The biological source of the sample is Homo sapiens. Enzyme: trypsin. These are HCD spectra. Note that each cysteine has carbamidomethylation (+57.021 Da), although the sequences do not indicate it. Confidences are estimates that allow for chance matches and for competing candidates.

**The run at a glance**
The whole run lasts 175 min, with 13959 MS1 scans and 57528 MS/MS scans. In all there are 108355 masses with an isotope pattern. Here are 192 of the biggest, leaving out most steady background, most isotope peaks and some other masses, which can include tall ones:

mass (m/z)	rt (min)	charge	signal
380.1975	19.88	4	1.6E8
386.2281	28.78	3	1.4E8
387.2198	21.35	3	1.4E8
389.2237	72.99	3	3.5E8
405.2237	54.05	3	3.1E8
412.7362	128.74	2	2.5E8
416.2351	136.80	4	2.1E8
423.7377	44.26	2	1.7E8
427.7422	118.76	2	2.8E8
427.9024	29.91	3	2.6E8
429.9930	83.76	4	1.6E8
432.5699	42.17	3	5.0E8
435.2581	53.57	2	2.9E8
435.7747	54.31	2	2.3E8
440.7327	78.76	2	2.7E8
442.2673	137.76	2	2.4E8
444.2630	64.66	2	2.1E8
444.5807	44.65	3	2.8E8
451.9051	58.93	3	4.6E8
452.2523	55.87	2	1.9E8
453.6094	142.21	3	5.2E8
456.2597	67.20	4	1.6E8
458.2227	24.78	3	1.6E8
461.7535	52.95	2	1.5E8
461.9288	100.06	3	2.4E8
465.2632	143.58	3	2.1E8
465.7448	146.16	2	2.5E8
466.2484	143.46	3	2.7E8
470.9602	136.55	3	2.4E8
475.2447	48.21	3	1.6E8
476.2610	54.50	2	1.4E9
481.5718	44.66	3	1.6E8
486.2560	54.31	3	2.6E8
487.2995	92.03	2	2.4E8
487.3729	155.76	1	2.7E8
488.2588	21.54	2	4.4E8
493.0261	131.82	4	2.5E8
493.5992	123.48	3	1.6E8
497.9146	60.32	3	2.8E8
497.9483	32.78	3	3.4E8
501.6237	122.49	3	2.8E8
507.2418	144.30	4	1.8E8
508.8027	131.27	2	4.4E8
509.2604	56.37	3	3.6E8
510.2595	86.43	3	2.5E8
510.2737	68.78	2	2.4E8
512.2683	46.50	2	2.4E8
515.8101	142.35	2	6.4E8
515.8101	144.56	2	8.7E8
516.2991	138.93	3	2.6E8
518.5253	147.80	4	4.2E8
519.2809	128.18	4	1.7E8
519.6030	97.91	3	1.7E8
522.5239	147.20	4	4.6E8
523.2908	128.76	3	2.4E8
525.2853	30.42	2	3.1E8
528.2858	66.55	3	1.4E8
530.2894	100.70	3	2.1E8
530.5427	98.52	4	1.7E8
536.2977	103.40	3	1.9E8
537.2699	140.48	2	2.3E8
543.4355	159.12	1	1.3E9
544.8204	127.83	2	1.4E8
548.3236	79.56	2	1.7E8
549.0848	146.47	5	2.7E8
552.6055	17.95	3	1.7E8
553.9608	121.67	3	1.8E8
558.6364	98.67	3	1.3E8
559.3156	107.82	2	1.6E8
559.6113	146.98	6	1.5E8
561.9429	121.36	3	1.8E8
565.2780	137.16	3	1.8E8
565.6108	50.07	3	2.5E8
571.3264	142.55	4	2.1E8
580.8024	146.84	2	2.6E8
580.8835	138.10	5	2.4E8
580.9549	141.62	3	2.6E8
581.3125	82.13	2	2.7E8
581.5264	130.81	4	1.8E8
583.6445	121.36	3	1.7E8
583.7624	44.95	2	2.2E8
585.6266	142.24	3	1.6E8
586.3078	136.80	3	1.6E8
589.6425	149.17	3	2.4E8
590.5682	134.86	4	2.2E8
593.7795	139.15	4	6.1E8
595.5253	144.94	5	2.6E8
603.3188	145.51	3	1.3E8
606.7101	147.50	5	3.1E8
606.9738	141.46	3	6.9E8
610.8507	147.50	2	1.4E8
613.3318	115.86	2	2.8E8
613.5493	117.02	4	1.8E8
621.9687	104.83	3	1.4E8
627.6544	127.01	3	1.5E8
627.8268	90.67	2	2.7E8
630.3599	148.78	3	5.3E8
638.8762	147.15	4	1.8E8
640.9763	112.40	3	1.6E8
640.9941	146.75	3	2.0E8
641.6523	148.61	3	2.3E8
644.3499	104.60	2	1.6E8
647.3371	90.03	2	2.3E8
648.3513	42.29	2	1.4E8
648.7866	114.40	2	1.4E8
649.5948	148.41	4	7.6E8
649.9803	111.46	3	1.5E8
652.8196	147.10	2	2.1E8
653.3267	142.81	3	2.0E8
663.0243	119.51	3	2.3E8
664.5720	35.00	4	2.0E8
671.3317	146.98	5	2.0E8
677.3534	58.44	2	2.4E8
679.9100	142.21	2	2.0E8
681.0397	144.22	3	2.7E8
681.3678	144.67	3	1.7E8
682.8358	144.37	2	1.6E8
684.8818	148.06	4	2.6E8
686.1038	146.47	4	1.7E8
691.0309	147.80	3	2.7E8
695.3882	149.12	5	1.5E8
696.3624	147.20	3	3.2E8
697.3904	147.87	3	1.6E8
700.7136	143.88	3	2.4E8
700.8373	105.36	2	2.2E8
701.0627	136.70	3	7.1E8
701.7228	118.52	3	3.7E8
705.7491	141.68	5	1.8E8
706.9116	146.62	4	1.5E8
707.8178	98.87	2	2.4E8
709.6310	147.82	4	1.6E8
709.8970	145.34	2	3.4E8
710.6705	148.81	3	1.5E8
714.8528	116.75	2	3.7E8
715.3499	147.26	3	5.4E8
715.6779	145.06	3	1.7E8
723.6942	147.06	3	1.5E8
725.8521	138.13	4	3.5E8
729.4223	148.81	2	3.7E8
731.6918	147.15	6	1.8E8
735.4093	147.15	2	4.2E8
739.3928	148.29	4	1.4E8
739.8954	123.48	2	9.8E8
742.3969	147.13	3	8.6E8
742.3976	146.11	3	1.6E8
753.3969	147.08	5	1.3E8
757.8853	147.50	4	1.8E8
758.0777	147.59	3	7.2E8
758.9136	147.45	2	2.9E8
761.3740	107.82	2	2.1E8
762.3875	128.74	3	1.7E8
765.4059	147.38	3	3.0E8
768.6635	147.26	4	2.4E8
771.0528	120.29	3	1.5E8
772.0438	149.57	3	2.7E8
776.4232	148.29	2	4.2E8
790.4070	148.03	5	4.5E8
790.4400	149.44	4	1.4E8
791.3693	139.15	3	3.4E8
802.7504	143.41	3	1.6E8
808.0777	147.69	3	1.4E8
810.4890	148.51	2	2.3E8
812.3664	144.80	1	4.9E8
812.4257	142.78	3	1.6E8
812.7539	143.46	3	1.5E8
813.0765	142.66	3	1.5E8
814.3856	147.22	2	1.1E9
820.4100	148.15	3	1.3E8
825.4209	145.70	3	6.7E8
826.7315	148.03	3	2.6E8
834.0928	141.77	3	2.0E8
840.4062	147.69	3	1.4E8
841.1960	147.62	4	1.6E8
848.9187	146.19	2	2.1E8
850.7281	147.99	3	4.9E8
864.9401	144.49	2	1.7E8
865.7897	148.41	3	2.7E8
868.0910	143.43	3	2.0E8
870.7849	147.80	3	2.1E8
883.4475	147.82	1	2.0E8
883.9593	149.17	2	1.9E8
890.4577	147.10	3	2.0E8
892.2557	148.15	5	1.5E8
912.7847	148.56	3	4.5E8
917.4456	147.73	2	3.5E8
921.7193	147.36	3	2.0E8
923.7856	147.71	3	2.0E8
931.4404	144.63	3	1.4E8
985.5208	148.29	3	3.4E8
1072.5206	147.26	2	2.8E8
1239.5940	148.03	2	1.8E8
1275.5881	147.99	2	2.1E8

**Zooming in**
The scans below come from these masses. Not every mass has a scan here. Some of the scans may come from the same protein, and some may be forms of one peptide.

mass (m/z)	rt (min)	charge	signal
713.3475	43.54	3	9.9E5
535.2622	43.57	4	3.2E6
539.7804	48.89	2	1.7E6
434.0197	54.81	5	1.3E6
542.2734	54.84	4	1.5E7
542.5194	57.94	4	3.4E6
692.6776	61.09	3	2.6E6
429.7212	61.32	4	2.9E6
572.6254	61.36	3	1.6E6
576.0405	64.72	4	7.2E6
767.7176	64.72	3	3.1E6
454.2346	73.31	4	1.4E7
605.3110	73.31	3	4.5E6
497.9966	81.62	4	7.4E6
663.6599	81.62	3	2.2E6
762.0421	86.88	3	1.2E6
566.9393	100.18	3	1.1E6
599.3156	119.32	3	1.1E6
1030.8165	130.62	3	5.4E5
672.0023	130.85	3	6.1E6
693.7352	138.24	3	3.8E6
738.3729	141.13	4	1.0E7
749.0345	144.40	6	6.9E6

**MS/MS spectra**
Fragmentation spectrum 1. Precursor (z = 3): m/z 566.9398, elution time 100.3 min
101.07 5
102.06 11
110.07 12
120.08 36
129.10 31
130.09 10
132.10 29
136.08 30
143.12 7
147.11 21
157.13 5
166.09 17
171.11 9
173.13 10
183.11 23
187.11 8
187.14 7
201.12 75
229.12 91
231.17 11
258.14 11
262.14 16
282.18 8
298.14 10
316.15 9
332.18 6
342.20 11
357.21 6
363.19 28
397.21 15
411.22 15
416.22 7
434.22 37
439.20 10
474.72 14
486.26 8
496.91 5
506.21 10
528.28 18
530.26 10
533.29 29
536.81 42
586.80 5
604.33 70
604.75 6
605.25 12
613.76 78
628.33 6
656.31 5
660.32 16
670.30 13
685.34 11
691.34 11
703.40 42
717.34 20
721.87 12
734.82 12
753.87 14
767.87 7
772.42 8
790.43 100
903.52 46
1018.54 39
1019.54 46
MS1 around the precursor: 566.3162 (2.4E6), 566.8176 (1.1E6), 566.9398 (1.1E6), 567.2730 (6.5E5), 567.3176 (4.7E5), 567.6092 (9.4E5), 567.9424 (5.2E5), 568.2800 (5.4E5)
Fragment annotation: 102.06 -> imm. E, 110.07 -> imm. H, 132.10 -> y1, 136.08 -> imm. Y, 231.17 -> y2, 342.20 -> y3-H2O, 439.20 -> b8^2+, 474.72 -> b9^2+, 604.75 -> b11-H2O^2+, 605.25 -> b11-NH3^2+, 613.76 -> b11^2+, 670.30 -> b12^2+, 734.82 -> b13^2+
Sequences that fit:
#1 NTHATTHNAYDLEVI | high
Protein: Poly [ADP-ribose] polymerase 1 (PARP1, P09874)

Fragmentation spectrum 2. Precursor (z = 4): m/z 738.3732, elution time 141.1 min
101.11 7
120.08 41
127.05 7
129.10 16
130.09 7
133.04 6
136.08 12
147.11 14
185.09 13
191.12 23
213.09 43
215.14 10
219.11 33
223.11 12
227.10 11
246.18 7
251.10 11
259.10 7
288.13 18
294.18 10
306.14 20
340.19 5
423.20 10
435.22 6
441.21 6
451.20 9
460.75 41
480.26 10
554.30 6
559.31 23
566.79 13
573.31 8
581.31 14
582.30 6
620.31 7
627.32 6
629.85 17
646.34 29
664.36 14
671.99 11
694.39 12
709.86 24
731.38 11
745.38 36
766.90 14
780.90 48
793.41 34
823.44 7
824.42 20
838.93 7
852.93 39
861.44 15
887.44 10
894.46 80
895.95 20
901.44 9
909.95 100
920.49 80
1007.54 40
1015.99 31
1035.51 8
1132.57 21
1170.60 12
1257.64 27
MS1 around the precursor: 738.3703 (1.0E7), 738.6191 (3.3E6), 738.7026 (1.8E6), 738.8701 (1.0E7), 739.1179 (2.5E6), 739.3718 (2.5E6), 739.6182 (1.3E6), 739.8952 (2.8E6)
Fragment annotation: 101.11 -> imm. K, 120.08 -> imm. F, 129.10 -> y1-H2O, 130.09 -> y1-NH3, 133.04 -> imm. C(cam), 147.11 -> y1, 185.09 -> PD-CO internal, 213.09 -> PD internal, 215.14 -> IT internal, 227.10 -> PE internal, 259.10 -> SGN internal, 288.13 -> TW internal, 294.18 -> y2, 340.19 -> PEI internal, 460.75 -> y7^2+, 480.26 -> y3, 566.79 -> y9^2+, 573.31 -> b10^2+, 581.31 -> y4, 627.32 -> PEITW internal, 629.85 -> b11^2+, 694.39 -> y5, 709.86 -> b12^2+, 745.38 -> b13^2+, 780.90 -> b14^2+, 823.44 -> y6, 824.42 -> b15^2+, 852.93 -> b16^2+, 901.44 -> b17-NH3^2+, 909.95 -> b17^2+, 920.49 -> y7, 1015.99 -> b19^2+, 1035.51 -> y8, 1132.57 -> y9
Sequences that fit:
#1 VVERTRTATMLCAASGNPDPEITWFK | high
Protein: Receptor-type tyrosine-protein phosphatase S (PTPRS, Q13332) (or a close relative)

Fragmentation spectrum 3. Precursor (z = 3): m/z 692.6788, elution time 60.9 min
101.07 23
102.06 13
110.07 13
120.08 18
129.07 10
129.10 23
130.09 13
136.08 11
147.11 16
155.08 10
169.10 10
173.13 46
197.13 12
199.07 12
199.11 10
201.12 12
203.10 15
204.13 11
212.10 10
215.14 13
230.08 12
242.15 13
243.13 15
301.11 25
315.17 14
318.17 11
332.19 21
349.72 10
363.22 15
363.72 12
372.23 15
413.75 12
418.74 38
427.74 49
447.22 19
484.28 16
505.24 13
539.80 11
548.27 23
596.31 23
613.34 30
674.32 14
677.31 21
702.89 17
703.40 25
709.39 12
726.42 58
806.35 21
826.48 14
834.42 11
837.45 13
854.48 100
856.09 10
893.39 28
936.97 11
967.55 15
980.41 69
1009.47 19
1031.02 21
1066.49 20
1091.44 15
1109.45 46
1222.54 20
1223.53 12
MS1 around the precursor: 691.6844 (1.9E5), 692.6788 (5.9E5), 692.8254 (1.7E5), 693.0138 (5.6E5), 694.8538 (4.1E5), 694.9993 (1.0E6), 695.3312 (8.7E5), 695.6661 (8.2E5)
Fragment annotation: 101.07 -> a1, 102.06 -> imm. E, 129.07 -> GA internal, 129.10 -> y1-H2O, 130.09 -> y1-NH3, 147.11 -> y1, 204.13 -> y2, 215.14 -> IE-CO internal, 242.15 -> b2, 243.13 -> IE internal, 301.11 -> DQG internal, 315.17 -> y3-NH3, 332.19 -> y3, 363.72 -> b7^2+, 418.74 -> b8-H2O^2+, 427.74 -> b8^2+, 447.22 -> y4, 484.28 -> b9^2+, 539.80 -> b10-H2O^2+, 548.27 -> y5, 596.31 -> b6-NH3, 613.34 -> b6, 677.31 -> y6, 709.39 -> b7-NH3, 726.42 -> b7, 806.35 -> y7, 826.48 -> a8, 837.45 -> b8-NH3, 854.48 -> b8, 893.39 -> y8, 967.55 -> b9, 980.41 -> y9, 1091.44 -> y10-H2O, 1109.45 -> y10, 1222.54 -> y11
Sequences that fit:
#1 QLRSGALQIESSEETDQGK | very high
Protein: a variant or close relative of Receptor-type tyrosine-protein phosphatase S (PTPRS, Q13332)

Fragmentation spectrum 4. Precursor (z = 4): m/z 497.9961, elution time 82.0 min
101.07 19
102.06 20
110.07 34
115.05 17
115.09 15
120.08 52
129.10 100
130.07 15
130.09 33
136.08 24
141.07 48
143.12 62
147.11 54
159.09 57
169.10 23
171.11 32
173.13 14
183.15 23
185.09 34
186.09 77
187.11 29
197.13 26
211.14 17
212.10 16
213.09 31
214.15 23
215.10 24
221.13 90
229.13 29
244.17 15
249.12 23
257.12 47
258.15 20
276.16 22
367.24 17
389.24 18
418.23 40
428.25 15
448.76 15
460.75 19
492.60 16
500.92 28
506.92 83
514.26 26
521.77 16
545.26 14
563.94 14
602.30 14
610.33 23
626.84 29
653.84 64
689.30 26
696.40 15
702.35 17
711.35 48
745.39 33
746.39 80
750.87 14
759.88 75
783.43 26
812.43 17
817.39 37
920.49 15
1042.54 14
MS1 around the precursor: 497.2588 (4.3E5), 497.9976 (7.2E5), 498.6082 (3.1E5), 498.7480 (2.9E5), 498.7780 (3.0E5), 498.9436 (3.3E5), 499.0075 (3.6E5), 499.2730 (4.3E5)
Fragment annotation: 102.06 -> imm. E, 110.07 -> imm. H, 115.05 -> b2, 129.10 -> y1-H2O, 130.09 -> y1-NH3, 147.11 -> y1, 186.09 -> b3, 229.13 -> a4, 257.12 -> b4, 258.15 -> y2-H2O, 276.16 -> y2, 389.24 -> y3, 460.75 -> y8^2+, 506.92 -> y14^3+, 545.26 -> y15^3+, 610.33 -> y11^2+, 653.84 -> y12^2+, 696.40 -> y6, 702.35 -> y13-H2O^2+, 711.35 -> y13^2+, 750.87 -> y14-H2O^2+, 759.88 -> y14^2+, 783.43 -> y7, 817.39 -> y15^2+, 920.49 -> y8
Sequences that fit:
#1 GGAAVDPDSGLEHSAHVLEK | very high
Protein: Poly [ADP-ribose] polymerase 1 (PARP1, P09874)

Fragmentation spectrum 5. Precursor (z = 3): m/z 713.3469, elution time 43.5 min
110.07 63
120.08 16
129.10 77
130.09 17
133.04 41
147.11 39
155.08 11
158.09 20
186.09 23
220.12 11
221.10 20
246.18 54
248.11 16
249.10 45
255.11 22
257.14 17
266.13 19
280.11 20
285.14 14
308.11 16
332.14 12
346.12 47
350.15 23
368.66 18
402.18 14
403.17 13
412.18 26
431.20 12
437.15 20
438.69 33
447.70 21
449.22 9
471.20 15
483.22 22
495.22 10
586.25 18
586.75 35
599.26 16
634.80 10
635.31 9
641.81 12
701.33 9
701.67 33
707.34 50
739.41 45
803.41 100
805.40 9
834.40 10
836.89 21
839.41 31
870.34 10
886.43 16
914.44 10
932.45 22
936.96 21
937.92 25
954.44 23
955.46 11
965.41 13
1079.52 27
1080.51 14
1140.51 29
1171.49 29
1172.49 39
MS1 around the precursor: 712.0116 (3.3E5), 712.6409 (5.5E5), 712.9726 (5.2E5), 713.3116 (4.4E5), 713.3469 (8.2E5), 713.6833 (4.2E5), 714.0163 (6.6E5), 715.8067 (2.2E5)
Fragment annotation: 110.07 -> imm. H, 120.08 -> imm. F, 129.10 -> y1-H2O, 130.09 -> y1-NH3, 147.11 -> y1, 246.18 -> y2, 248.11 -> b2-H2O, 249.10 -> b2-NH3, 266.13 -> b2, 350.15 -> b3-NH3, 449.22 -> b4-NH3, 634.80 -> y11^2+, 641.81 -> b12-NH3^2+, 707.34 -> precursor-H2O^3+, 836.89 -> y15^2+, 839.41 -> y7, 886.43 -> y16^2+, 936.96 -> y17^2+, 937.92 -> b17-H2O^2+, 954.44 -> y8, 1140.51 -> y10
Sequences that fit:
#1 QHTVTTTTKGEN(deam)FTETDVK | very high
Protein: Major prion protein (PRNP, P04156)

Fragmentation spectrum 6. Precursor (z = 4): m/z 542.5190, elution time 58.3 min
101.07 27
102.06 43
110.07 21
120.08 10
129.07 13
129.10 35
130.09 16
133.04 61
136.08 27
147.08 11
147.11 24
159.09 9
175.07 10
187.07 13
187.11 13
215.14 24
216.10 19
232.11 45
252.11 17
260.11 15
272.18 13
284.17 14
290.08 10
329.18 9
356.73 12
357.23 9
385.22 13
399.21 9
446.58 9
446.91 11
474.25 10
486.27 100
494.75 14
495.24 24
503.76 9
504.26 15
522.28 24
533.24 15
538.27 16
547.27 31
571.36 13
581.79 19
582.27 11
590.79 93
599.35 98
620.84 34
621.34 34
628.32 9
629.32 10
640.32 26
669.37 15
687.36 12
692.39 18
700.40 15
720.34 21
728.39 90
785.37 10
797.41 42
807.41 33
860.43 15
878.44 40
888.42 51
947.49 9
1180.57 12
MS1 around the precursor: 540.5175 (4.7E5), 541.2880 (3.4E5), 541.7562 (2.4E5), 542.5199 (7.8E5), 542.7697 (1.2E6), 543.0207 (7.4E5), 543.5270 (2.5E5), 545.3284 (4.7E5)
Fragment annotation: 101.07 -> imm. Q, 102.06 -> imm. E, 110.07 -> imm. H, 120.08 -> b2-NH3^2+, 129.10 -> y1-H2O, 130.09 -> y1-NH3, 133.04 -> imm. C(cam), 147.08 -> SS-CO internal, 147.11 -> y1, 175.07 -> SS internal, 187.07 -> AN(deam) internal, 187.11 -> VS internal, 216.10 -> SQ internal, 232.11 -> CV-CO internal, 260.11 -> CV internal, 284.17 -> y2, 290.08 -> EC internal, 357.23 -> b3, 385.22 -> y3, 486.27 -> b4, 494.75 -> y9-H2O^2+, 495.24 -> y9-NH3^2+, 503.76 -> y9^2+, 504.26 -> y4-H2O, 522.28 -> y4, 538.27 -> precursor-NH3^4+, 547.27 -> y10^2+, 571.36 -> a5, 581.79 -> y11-H2O^2+, 582.27 -> y11-NH3^2+, 590.79 -> y11^2+, 599.35 -> b5, 621.34 -> y5, 640.32 -> y12^2+, 692.39 -> y6, 700.40 -> a6, 720.34 -> y13^2+, 728.39 -> b6, 807.41 -> y7, 860.43 -> a7, 878.44 -> y8, 888.42 -> b7, 1180.57 -> y11
Sequences that fit:
#1 RVTELECVSSQAN(deam)AVHTHK | very high
Protein: Homer protein homolog 1 (HOMER1, Q86YM7)

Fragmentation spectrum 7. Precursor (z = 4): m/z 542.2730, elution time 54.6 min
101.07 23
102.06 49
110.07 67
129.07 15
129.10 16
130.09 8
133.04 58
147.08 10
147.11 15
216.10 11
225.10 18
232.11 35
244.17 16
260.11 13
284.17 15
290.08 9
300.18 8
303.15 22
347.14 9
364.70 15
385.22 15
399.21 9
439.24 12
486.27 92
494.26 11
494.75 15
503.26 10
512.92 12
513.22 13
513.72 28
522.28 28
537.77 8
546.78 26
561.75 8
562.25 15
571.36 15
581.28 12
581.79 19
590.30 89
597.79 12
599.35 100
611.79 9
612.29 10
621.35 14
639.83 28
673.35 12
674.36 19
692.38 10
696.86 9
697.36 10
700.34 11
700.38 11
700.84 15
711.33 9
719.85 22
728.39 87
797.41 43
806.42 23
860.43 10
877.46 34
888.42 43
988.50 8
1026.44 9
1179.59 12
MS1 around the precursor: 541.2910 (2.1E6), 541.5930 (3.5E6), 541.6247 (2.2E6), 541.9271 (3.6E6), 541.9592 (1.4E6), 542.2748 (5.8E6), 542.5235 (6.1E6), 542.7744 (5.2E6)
Compared with scan 6, the neutral mass is about 0.98 Da lighter. Recurring here: that scan's b6, b7, y1, y2, y3, y4, y5 and y6. Moved by the same mass, divided by the ion's charge: scan 6's y7 to 806.42, y8 to 877.46, y9^2+ to 503.26, y10^2+ to 546.78, y11 to 1179.59.
Fragment annotation: 101.07 -> imm. Q, 102.06 -> imm. E, 110.07 -> imm. H, 129.10 -> y1-H2O, 130.09 -> y1-NH3, 133.04 -> imm. C(cam), 147.11 -> y1, 216.10 -> SQ internal, 232.11 -> CV-CO internal, 260.11 -> CV internal, 284.17 -> y2, 290.08 -> EC internal, 300.18 -> b5^2+, 347.14 -> CVS internal, 364.70 -> b6^2+, 385.22 -> y3, 439.24 -> y8^2+, 486.27 -> b4, 494.26 -> y9-H2O^2+, 494.75 -> y9-NH3^2+, 503.26 -> y9^2+, 522.28 -> y4, 546.78 -> y10^2+, 571.36 -> a5, 581.28 -> b10^2+, 581.79 -> y11-NH3^2+, 590.30 -> y11^2+, 599.35 -> b5, 621.35 -> y5, 639.83 -> y12^2+, 692.38 -> y6, 711.33 -> y13-NH3^2+, 719.85 -> y13^2+, 728.39 -> b6, 806.42 -> y7, 860.43 -> y8-NH3, 877.46 -> y8, 888.42 -> b7, 988.50 -> y9-NH3, 1179.59 -> y11
Sequences that fit:
#1 RVTELECVSSQANAVHTHK | very high
Protein: Homer protein homolog 1 (HOMER1, Q86YM7)

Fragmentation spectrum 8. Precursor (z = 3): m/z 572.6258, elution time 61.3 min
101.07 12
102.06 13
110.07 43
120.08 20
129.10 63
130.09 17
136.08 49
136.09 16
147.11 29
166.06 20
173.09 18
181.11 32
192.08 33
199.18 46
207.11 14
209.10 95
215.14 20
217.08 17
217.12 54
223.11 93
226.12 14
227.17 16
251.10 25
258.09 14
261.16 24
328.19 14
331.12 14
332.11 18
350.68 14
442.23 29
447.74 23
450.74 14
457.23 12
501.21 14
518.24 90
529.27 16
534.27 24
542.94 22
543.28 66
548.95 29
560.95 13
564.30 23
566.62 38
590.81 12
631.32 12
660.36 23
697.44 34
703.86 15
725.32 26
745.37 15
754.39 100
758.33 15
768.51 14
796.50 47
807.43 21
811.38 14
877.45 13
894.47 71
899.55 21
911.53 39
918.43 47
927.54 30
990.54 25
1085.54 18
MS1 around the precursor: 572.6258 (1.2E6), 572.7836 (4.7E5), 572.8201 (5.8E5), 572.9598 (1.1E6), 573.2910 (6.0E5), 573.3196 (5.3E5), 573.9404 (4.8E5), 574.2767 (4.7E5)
Fragment annotation: 110.07 -> imm. H, 120.08 -> imm. F, 129.10 -> y1-H2O, 130.09 -> y1-NH3, 147.11 -> y1, 181.11 -> a2, 209.10 -> b2, 261.16 -> y2, 350.68 -> b6^2+, 450.74 -> b8^2+, 501.21 -> y4-NH3, 518.24 -> y4, 534.27 -> b10-H2O^2+, 543.28 -> b10^2+, 548.95 -> y14^3+, 566.62 -> precursor-H2O^3+, 590.81 -> b11-H2O^2+, 631.32 -> y5, 703.86 -> y12^2+, 745.37 -> y6, 754.39 -> y13^2+, 1085.54 -> b10
Sequences that fit:
#1 AHTSRFISANLPCNK | very high
Protein: Receptor-type tyrosine-protein phosphatase S (PTPRS, Q13332) (or a close relative)

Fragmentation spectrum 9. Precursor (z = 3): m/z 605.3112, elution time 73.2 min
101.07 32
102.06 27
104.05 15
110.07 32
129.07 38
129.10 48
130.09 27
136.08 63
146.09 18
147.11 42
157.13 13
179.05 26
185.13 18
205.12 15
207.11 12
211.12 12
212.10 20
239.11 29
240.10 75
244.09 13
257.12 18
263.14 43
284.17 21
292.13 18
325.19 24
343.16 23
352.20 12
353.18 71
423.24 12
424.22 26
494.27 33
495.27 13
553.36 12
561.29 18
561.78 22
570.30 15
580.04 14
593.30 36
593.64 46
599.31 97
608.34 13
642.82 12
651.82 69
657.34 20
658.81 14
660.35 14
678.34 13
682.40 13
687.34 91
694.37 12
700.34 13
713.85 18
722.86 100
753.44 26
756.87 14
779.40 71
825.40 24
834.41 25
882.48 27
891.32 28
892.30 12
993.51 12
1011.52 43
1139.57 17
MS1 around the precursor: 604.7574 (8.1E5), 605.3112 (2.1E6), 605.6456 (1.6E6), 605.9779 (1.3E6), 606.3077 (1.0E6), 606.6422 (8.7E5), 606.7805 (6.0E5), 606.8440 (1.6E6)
Fragment annotation: 101.07 -> a1, 102.06 -> imm. E, 110.07 -> imm. H, 129.10 -> y1-H2O, 130.09 -> y1-NH3, 136.08 -> imm. Y, 147.11 -> y1, 157.13 -> LA-CO internal, 185.13 -> LA internal, 239.11 -> b2-H2O, 240.10 -> b2-NH3, 257.12 -> b2, 284.17 -> y2, 292.13 -> YQ internal, 352.20 -> b3-H2O, 353.18 -> b3-NH3, 423.24 -> b4-H2O, 424.22 -> b4-NH3, 494.27 -> b5-H2O, 553.36 -> y4, 561.29 -> y9-H2O^2+, 561.78 -> y9-NH3^2+, 570.30 -> y9^2+, 599.31 -> precursor-H2O^3+, 642.82 -> y10-H2O^2+, 651.82 -> y10^2+, 657.34 -> b6-H2O, 678.34 -> y11-H2O^2+, 682.40 -> y5, 687.34 -> y11^2+, 700.34 -> b12-H2O^2+, 713.85 -> y12-H2O^2+, 722.86 -> y12^2+, 753.44 -> y6, 756.87 -> b13-H2O^2+, 779.40 -> y13^2+, 825.40 -> b14-H2O^2+, 834.41 -> b14^2+, 882.48 -> y7, 993.51 -> y8-H2O, 1011.52 -> y8, 1139.57 -> y9
Sequences that fit:
#1 QQLAAYQEEAERLHK | very high
Protein: Homer protein homolog 1 (HOMER1, Q86YM7)

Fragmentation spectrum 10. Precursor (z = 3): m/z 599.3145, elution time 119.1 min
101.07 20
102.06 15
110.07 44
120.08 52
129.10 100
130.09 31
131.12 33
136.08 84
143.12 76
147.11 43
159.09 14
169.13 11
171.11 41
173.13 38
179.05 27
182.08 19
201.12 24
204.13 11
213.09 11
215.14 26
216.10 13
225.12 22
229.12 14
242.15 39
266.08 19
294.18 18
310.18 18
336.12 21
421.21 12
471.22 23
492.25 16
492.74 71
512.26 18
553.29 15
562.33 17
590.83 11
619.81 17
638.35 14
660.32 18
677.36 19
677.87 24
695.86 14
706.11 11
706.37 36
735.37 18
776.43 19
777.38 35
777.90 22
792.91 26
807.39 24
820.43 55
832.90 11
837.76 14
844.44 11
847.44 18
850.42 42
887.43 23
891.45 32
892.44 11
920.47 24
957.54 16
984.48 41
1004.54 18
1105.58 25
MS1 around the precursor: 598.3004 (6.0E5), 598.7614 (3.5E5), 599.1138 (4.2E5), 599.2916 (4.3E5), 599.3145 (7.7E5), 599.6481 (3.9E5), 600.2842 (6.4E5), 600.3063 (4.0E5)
Fragment annotation: 101.07 -> imm. Q, 129.10 -> y1-H2O, 130.09 -> y1-NH3, 136.08 -> imm. Y, 147.11 -> y1, 225.12 -> b2-NH3, 242.15 -> b2, 336.12 -> YN(deam)G internal, 553.29 -> y10^2+, 562.33 -> y5, 638.35 -> y12^2+, 677.36 -> y6, 695.86 -> y13^2+, 776.43 -> y7, 777.38 -> y14^2+, 832.90 -> y15-NH3^2+, 891.45 -> y8, 1004.54 -> y9, 1105.58 -> y10
Sequences that fit:
#1 IQYN(deam)GLTLDVDGRTTK isolated at M+1 | high
Protein: Receptor-type tyrosine-protein phosphatase S (PTPRS, Q13332)

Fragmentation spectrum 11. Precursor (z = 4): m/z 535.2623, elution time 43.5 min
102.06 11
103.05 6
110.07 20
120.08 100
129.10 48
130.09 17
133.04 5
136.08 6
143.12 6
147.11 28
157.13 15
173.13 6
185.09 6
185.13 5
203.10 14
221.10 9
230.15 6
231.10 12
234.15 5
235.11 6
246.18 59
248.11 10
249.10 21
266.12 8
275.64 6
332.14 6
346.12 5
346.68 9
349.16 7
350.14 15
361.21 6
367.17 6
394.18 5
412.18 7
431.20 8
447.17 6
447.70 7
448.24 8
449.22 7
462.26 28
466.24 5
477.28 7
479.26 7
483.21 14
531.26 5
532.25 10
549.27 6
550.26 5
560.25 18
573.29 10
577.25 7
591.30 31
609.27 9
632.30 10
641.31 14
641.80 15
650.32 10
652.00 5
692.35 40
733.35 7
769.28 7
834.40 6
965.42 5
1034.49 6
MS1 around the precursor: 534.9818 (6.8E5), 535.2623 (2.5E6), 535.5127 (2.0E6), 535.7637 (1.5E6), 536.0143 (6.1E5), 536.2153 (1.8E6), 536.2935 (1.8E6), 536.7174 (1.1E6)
Same neutral mass as scan 5, in a different charge state and at about the same time. The peaks in common include that scan's b2, y1 and y2.
Fragment annotation: 102.06 -> imm. E, 110.07 -> imm. H, 120.08 -> imm. F, 129.10 -> y1-H2O, 130.09 -> y1-NH3, 147.11 -> y1, 185.09 -> TT-H2O internal, 203.10 -> TT internal, 230.15 -> TK internal, 231.10 -> TE internal, 246.18 -> y2, 248.11 -> b2-H2O, 249.10 -> b2-NH3, 266.12 -> b2, 275.64 -> b5-NH3^2+, 346.12 -> ETD internal, 346.68 -> y6^2+, 349.16 -> b3-H2O, 350.14 -> b3-NH3, 361.21 -> y3, 367.17 -> b3, 447.17 -> TETD internal, 448.24 -> b4-H2O, 449.22 -> b4-NH3, 462.26 -> y4, 466.24 -> b4, 549.27 -> b5-H2O, 550.26 -> b5-NH3, 573.29 -> y5-H2O, 591.30 -> y5, 641.31 -> b12-H2O^2+, 641.80 -> b12-NH3^2+, 650.32 -> b12^2+, 692.35 -> y6
Sequences that fit:
#1 QHTVTTTTKGEN(deam)FTETDVK | low
#2 QHTVTTTTKGENFTETDVK isolated at M+1 | very low
Protein: Major prion protein (PRNP, P04156)

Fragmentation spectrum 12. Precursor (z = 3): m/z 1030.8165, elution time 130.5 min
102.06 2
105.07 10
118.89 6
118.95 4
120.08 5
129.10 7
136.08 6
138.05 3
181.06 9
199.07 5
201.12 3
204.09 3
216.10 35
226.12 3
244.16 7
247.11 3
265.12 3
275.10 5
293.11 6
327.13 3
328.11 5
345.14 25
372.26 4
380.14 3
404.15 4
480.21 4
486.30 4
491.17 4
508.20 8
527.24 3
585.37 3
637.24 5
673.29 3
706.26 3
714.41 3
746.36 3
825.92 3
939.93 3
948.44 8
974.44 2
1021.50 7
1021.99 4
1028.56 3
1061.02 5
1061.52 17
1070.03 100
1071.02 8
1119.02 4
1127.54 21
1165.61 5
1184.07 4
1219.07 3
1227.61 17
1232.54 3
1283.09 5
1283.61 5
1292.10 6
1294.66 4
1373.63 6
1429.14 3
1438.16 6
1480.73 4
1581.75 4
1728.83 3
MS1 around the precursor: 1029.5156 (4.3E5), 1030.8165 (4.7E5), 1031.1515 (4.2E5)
Fragment annotation: 102.06 -> imm. E, 120.08 -> imm. F, 129.10 -> y1-H2O, 136.08 -> imm. Y, 199.07 -> b2-NH3, 201.12 -> SI internal, 216.10 -> b2, 244.16 -> y2, 265.12 -> EY-CO internal, 275.10 -> EY-H2O internal, 293.11 -> EY internal, 327.13 -> b3-H2O, 328.11 -> b3-NH3, 345.14 -> b3, 372.26 -> y3, 380.14 -> YES internal, 480.21 -> a4, 486.30 -> y4, 491.17 -> b4-NH3, 508.20 -> b4, 585.37 -> y5, 637.24 -> b5, 706.26 -> b6-H2O, 714.41 -> y6, 1021.50 -> y17^2+, 1028.56 -> y9, 1061.02 -> y18-H2O^2+, 1061.52 -> y18-NH3^2+, 1070.03 -> y18^2+, 1119.02 -> y19-NH3^2+, 1127.54 -> y19^2+, 1165.61 -> y10, 1184.07 -> y20^2+, 1219.07 -> y21-NH3^2+, 1227.61 -> y21^2+, 1283.61 -> y22-NH3^2+, 1292.10 -> y22^2+, 1294.66 -> y11, 1373.63 -> y23^2+, 1438.16 -> y24^2+, 1480.73 -> y12, 1728.83 -> y14
Sequences that fit:
#1 SQEYESIDPGQQFTWEHSNLEVNKPK | very high
Protein: Receptor-type tyrosine-protein phosphatase S (PTPRS, Q13332) (or a close relative)

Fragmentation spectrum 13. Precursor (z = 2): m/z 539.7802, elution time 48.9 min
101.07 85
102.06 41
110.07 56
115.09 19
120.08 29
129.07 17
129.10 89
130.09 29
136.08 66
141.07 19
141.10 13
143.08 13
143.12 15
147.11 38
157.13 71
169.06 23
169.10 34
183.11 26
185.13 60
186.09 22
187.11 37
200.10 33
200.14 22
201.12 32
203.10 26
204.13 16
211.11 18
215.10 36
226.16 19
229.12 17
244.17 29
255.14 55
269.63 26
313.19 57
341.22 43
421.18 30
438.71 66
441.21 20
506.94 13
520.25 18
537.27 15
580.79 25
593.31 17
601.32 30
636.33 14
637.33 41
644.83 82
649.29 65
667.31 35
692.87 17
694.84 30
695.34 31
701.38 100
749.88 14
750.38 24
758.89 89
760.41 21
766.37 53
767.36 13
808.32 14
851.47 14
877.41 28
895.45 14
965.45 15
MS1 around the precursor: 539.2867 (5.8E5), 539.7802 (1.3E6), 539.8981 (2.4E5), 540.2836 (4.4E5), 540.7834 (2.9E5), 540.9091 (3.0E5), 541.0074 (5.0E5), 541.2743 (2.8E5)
Fragment annotation: 101.07 -> imm. Q, 102.06 -> imm. E, 110.07 -> imm. H, 157.13 -> a2, 185.13 -> b2, 255.14 -> y2, 269.63 -> y5^2+, 313.19 -> b3, 421.18 -> PGEH internal, 438.71 -> y8-H2O^2+, 441.21 -> y4, 520.25 -> y5-H2O, 649.29 -> y6-H2O, 667.31 -> y6, 766.37 -> y7, 877.41 -> y8-NH3
Sequences that fit:
#1 LAQVEPGEHV | very high
Protein: Receptor-type tyrosine-protein phosphatase S (PTPRS, Q13332)

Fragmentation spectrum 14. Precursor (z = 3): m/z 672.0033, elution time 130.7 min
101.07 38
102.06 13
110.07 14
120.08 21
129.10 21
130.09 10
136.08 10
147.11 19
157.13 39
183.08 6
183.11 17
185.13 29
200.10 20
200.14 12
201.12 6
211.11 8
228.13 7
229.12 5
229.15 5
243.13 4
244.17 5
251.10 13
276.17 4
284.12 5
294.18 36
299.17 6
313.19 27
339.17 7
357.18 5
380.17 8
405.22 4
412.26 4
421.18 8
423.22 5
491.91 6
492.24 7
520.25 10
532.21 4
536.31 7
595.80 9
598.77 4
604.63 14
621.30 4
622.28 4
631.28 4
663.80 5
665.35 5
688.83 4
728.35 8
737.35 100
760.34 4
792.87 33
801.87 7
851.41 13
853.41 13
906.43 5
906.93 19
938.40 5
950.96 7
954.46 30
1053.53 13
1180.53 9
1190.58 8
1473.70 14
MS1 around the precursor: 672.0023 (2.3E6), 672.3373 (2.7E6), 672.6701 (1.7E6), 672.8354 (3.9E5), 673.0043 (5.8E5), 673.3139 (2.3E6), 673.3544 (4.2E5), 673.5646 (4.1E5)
Compared with scan 13, this peptide measures about 935.44 Da heavier. Shared peaks include that scan's b2 and b3. Shifted by that mass, divided by the ion's charge: that scan's y2 to 1190.58 (y10 here), y5^2+ to 737.35 (y13^2+ here).
Fragment annotation: 101.07 -> imm. Q, 102.06 -> imm. E, 110.07 -> imm. H, 120.08 -> imm. F, 129.10 -> y1-H2O, 130.09 -> y1-NH3, 147.11 -> y1, 157.13 -> a2, 183.11 -> VT-H2O internal, 185.13 -> b2, 200.10 -> AQ internal, 200.14 -> QV-CO internal, 201.12 -> VT internal, 211.11 -> VE-H2O internal, 228.13 -> QV internal, 229.12 -> VE internal, 243.13 -> EL internal, 276.17 -> y2-H2O, 284.12 -> EPG internal, 294.18 -> y2, 299.17 -> AQV internal, 313.19 -> b3, 339.17 -> QVE-H2O internal, 357.18 -> QVE internal, 405.22 -> y3-H2O, 412.26 -> b4, 421.18 -> PGEH internal, 423.22 -> y3, 520.25 -> PGEHV internal, 536.31 -> y4, 595.80 -> y10^2+, 621.30 -> PGEHVT internal, 665.35 -> y5, 688.83 -> y12^2+, 728.35 -> y13-H2O^2+, 737.35 -> y13^2+, 792.87 -> y14-H2O^2+, 801.87 -> y14^2+, 851.41 -> y15^2+, 853.41 -> y7, 906.43 -> y16-H2O^2+, 906.93 -> y16-NH3^2+, 950.96 -> y17^2+, 954.46 -> y8, 1053.53 -> y9, 1190.58 -> y10, 1473.70 -> y13
Sequences that fit:
#1 LAQVEPGEHVTGMELEFK | very high
Protein: Receptor-type tyrosine-protein phosphatase S (PTPRS, Q13332)

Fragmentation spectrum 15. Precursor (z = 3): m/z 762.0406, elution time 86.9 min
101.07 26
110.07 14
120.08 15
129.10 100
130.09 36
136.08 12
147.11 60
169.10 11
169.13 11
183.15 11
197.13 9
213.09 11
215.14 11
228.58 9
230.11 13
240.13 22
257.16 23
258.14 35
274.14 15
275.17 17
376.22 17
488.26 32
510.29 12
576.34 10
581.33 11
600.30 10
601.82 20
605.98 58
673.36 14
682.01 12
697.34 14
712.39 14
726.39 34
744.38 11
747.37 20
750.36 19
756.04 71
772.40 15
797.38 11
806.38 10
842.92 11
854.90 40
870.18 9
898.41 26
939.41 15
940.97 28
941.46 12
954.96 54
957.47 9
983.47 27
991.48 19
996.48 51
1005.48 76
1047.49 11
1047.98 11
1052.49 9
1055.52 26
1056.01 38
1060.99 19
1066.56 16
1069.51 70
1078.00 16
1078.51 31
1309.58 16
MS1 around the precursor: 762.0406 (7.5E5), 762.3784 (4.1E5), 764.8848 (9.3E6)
Fragment annotation: 101.07 -> imm. Q, 129.10 -> y1-H2O, 130.09 -> y1-NH3, 147.11 -> y1, 197.13 -> LT-H2O internal, 213.09 -> a2, 215.14 -> LT internal, 230.11 -> TQ internal, 257.16 -> y2-H2O, 258.14 -> y2-NH3, 275.17 -> y2, 376.22 -> y3, 488.26 -> y8^2+, 576.34 -> y5, 673.36 -> y11^2+, 682.01 -> y17^3+, 756.04 -> precursor-H2O^3+, 797.38 -> b13^2+, 854.90 -> b14^2+, 898.41 -> b15^2+, 954.96 -> b16^2+, 957.47 -> y16-NH3^2+, 996.48 -> b17-H2O^2+, 1005.48 -> b17^2+, 1060.99 -> b18-NH3^2+, 1069.51 -> b18^2+
Sequences that fit:
#1 (pyro)-QEIDNARELQEQRDSLTQK | very high
Protein: Homer protein homolog 1 (HOMER1, Q86YM7)

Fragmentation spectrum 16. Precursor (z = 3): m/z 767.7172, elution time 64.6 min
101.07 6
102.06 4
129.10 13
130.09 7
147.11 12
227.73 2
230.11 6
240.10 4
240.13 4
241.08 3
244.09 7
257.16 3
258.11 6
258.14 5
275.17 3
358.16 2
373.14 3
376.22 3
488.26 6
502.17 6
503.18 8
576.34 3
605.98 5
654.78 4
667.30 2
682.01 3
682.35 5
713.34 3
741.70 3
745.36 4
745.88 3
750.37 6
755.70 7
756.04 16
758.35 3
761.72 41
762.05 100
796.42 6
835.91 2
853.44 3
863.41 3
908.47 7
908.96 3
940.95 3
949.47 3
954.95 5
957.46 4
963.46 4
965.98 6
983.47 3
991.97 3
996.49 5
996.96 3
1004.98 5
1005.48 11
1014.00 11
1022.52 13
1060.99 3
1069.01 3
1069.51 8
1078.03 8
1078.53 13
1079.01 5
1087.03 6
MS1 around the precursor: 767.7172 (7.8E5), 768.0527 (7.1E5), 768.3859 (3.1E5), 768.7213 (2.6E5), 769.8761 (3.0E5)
Compared with scan 15, the neutral mass is about 17.03 Da heavier. Shared peaks include scan 15's y1, y2, y3, y5 and y8^2+. Moved by the same mass, divided by the ion's charge: scan 15's b14^2+ to 863.41, b16^2+ to 963.46, b17^2+ to 1014.00, b18^2+ to 1078.03.
Fragment annotation: 101.07 -> a1, 102.06 -> imm. E, 129.10 -> y1-H2O, 130.09 -> y1-NH3, 147.11 -> y1, 230.11 -> a2, 240.10 -> b2-H2O, 241.08 -> b2-NH3, 257.16 -> y2-H2O, 258.11 -> b2, 258.14 -> y2-NH3, 275.17 -> y2, 358.16 -> EID internal, 376.22 -> y3, 488.26 -> y8^2+, 576.34 -> y5, 761.72 -> precursor-H2O^3+, 762.05 -> precursor-NH3^3+, 863.41 -> b14^2+, 908.47 -> y15^2+, 954.95 -> b16-NH3^2+, 957.46 -> y16-NH3^2+, 963.46 -> b16^2+, 965.98 -> y16^2+, 1004.98 -> b17-H2O^2+, 1005.48 -> b17-NH3^2+, 1014.00 -> b17^2+, 1022.52 -> y17^2+, 1069.01 -> b18-H2O^2+, 1069.51 -> b9, 1078.03 -> b18^2+, 1078.53 -> y18-NH3^2+, 1087.03 -> y18^2+
Sequences that fit:
#1 QEIDNARELQEQRDSLTQK | very high
Protein: Homer protein homolog 1 (HOMER1, Q86YM7)

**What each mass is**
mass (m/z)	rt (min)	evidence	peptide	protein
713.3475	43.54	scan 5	QHTVTTTTKGEN(deam)FTETDVK	PRNP
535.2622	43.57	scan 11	QHTVTTTTKGEN(deam)FTETDVK (uncertain)	PRNP
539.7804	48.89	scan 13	LAQVEPGEHV	PTPRS
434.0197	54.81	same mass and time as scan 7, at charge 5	RVTELECVSSQANAVHTHK	HOMER1
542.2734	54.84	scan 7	RVTELECVSSQANAVHTHK	HOMER1
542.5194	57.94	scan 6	RVTELECVSSQAN(deam)AVHTHK	HOMER1
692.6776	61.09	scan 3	QLRSGALQIESSEETDQGK	a variant or close relative of PTPRS
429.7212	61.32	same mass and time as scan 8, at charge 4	AHTSRFISANLPCNK	PTPRS (or a close relative)
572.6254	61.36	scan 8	AHTSRFISANLPCNK	PTPRS (or a close relative)
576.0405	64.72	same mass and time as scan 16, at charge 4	QEIDNARELQEQRDSLTQK	HOMER1
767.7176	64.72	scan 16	QEIDNARELQEQRDSLTQK	HOMER1
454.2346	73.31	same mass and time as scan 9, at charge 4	QQLAAYQEEAERLHK	HOMER1
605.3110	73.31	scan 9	QQLAAYQEEAERLHK	HOMER1
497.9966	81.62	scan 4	GGAAVDPDSGLEHSAHVLEK	PARP1
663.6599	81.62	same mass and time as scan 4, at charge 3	GGAAVDPDSGLEHSAHVLEK	PARP1
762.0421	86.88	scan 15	(pyro)-QEIDNARELQEQRDSLTQK	HOMER1
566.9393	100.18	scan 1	NTHATTHNAYDLEVI	PARP1
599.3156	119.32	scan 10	IQYN(deam)GLTLDVDGRTTK isolated at M+1	PTPRS
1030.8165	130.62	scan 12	SQEYESIDPGQQFTWEHSNLEVNKPK	PTPRS (or a close relative)
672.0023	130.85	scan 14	LAQVEPGEHVTGMELEFK	PTPRS
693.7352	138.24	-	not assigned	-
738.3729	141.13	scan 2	VVERTRTATMLCAASGNPDPEITWFK	PTPRS (or a close relative)
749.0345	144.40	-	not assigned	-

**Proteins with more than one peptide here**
- Scans 1 and 4: 2 peptides of Poly [ADP-ribose] polymerase 1 (PARP1, P09874). These scans cover residues 529-548 and 820-834 of its 1014 residues.
- Scans 2, 3, 8, 10, 12, 13 and 14: 7 peptides of Receptor-type tyrosine-protein phosphatase S (PTPRS, Q13332) or of its close relatives.
- Scans 6, 7, 9, 15 and 16: 3 peptides of Homer protein homolog 1 (HOMER1, Q86YM7). These scans cover residues 213-246 and 272-290 of its 354 residues.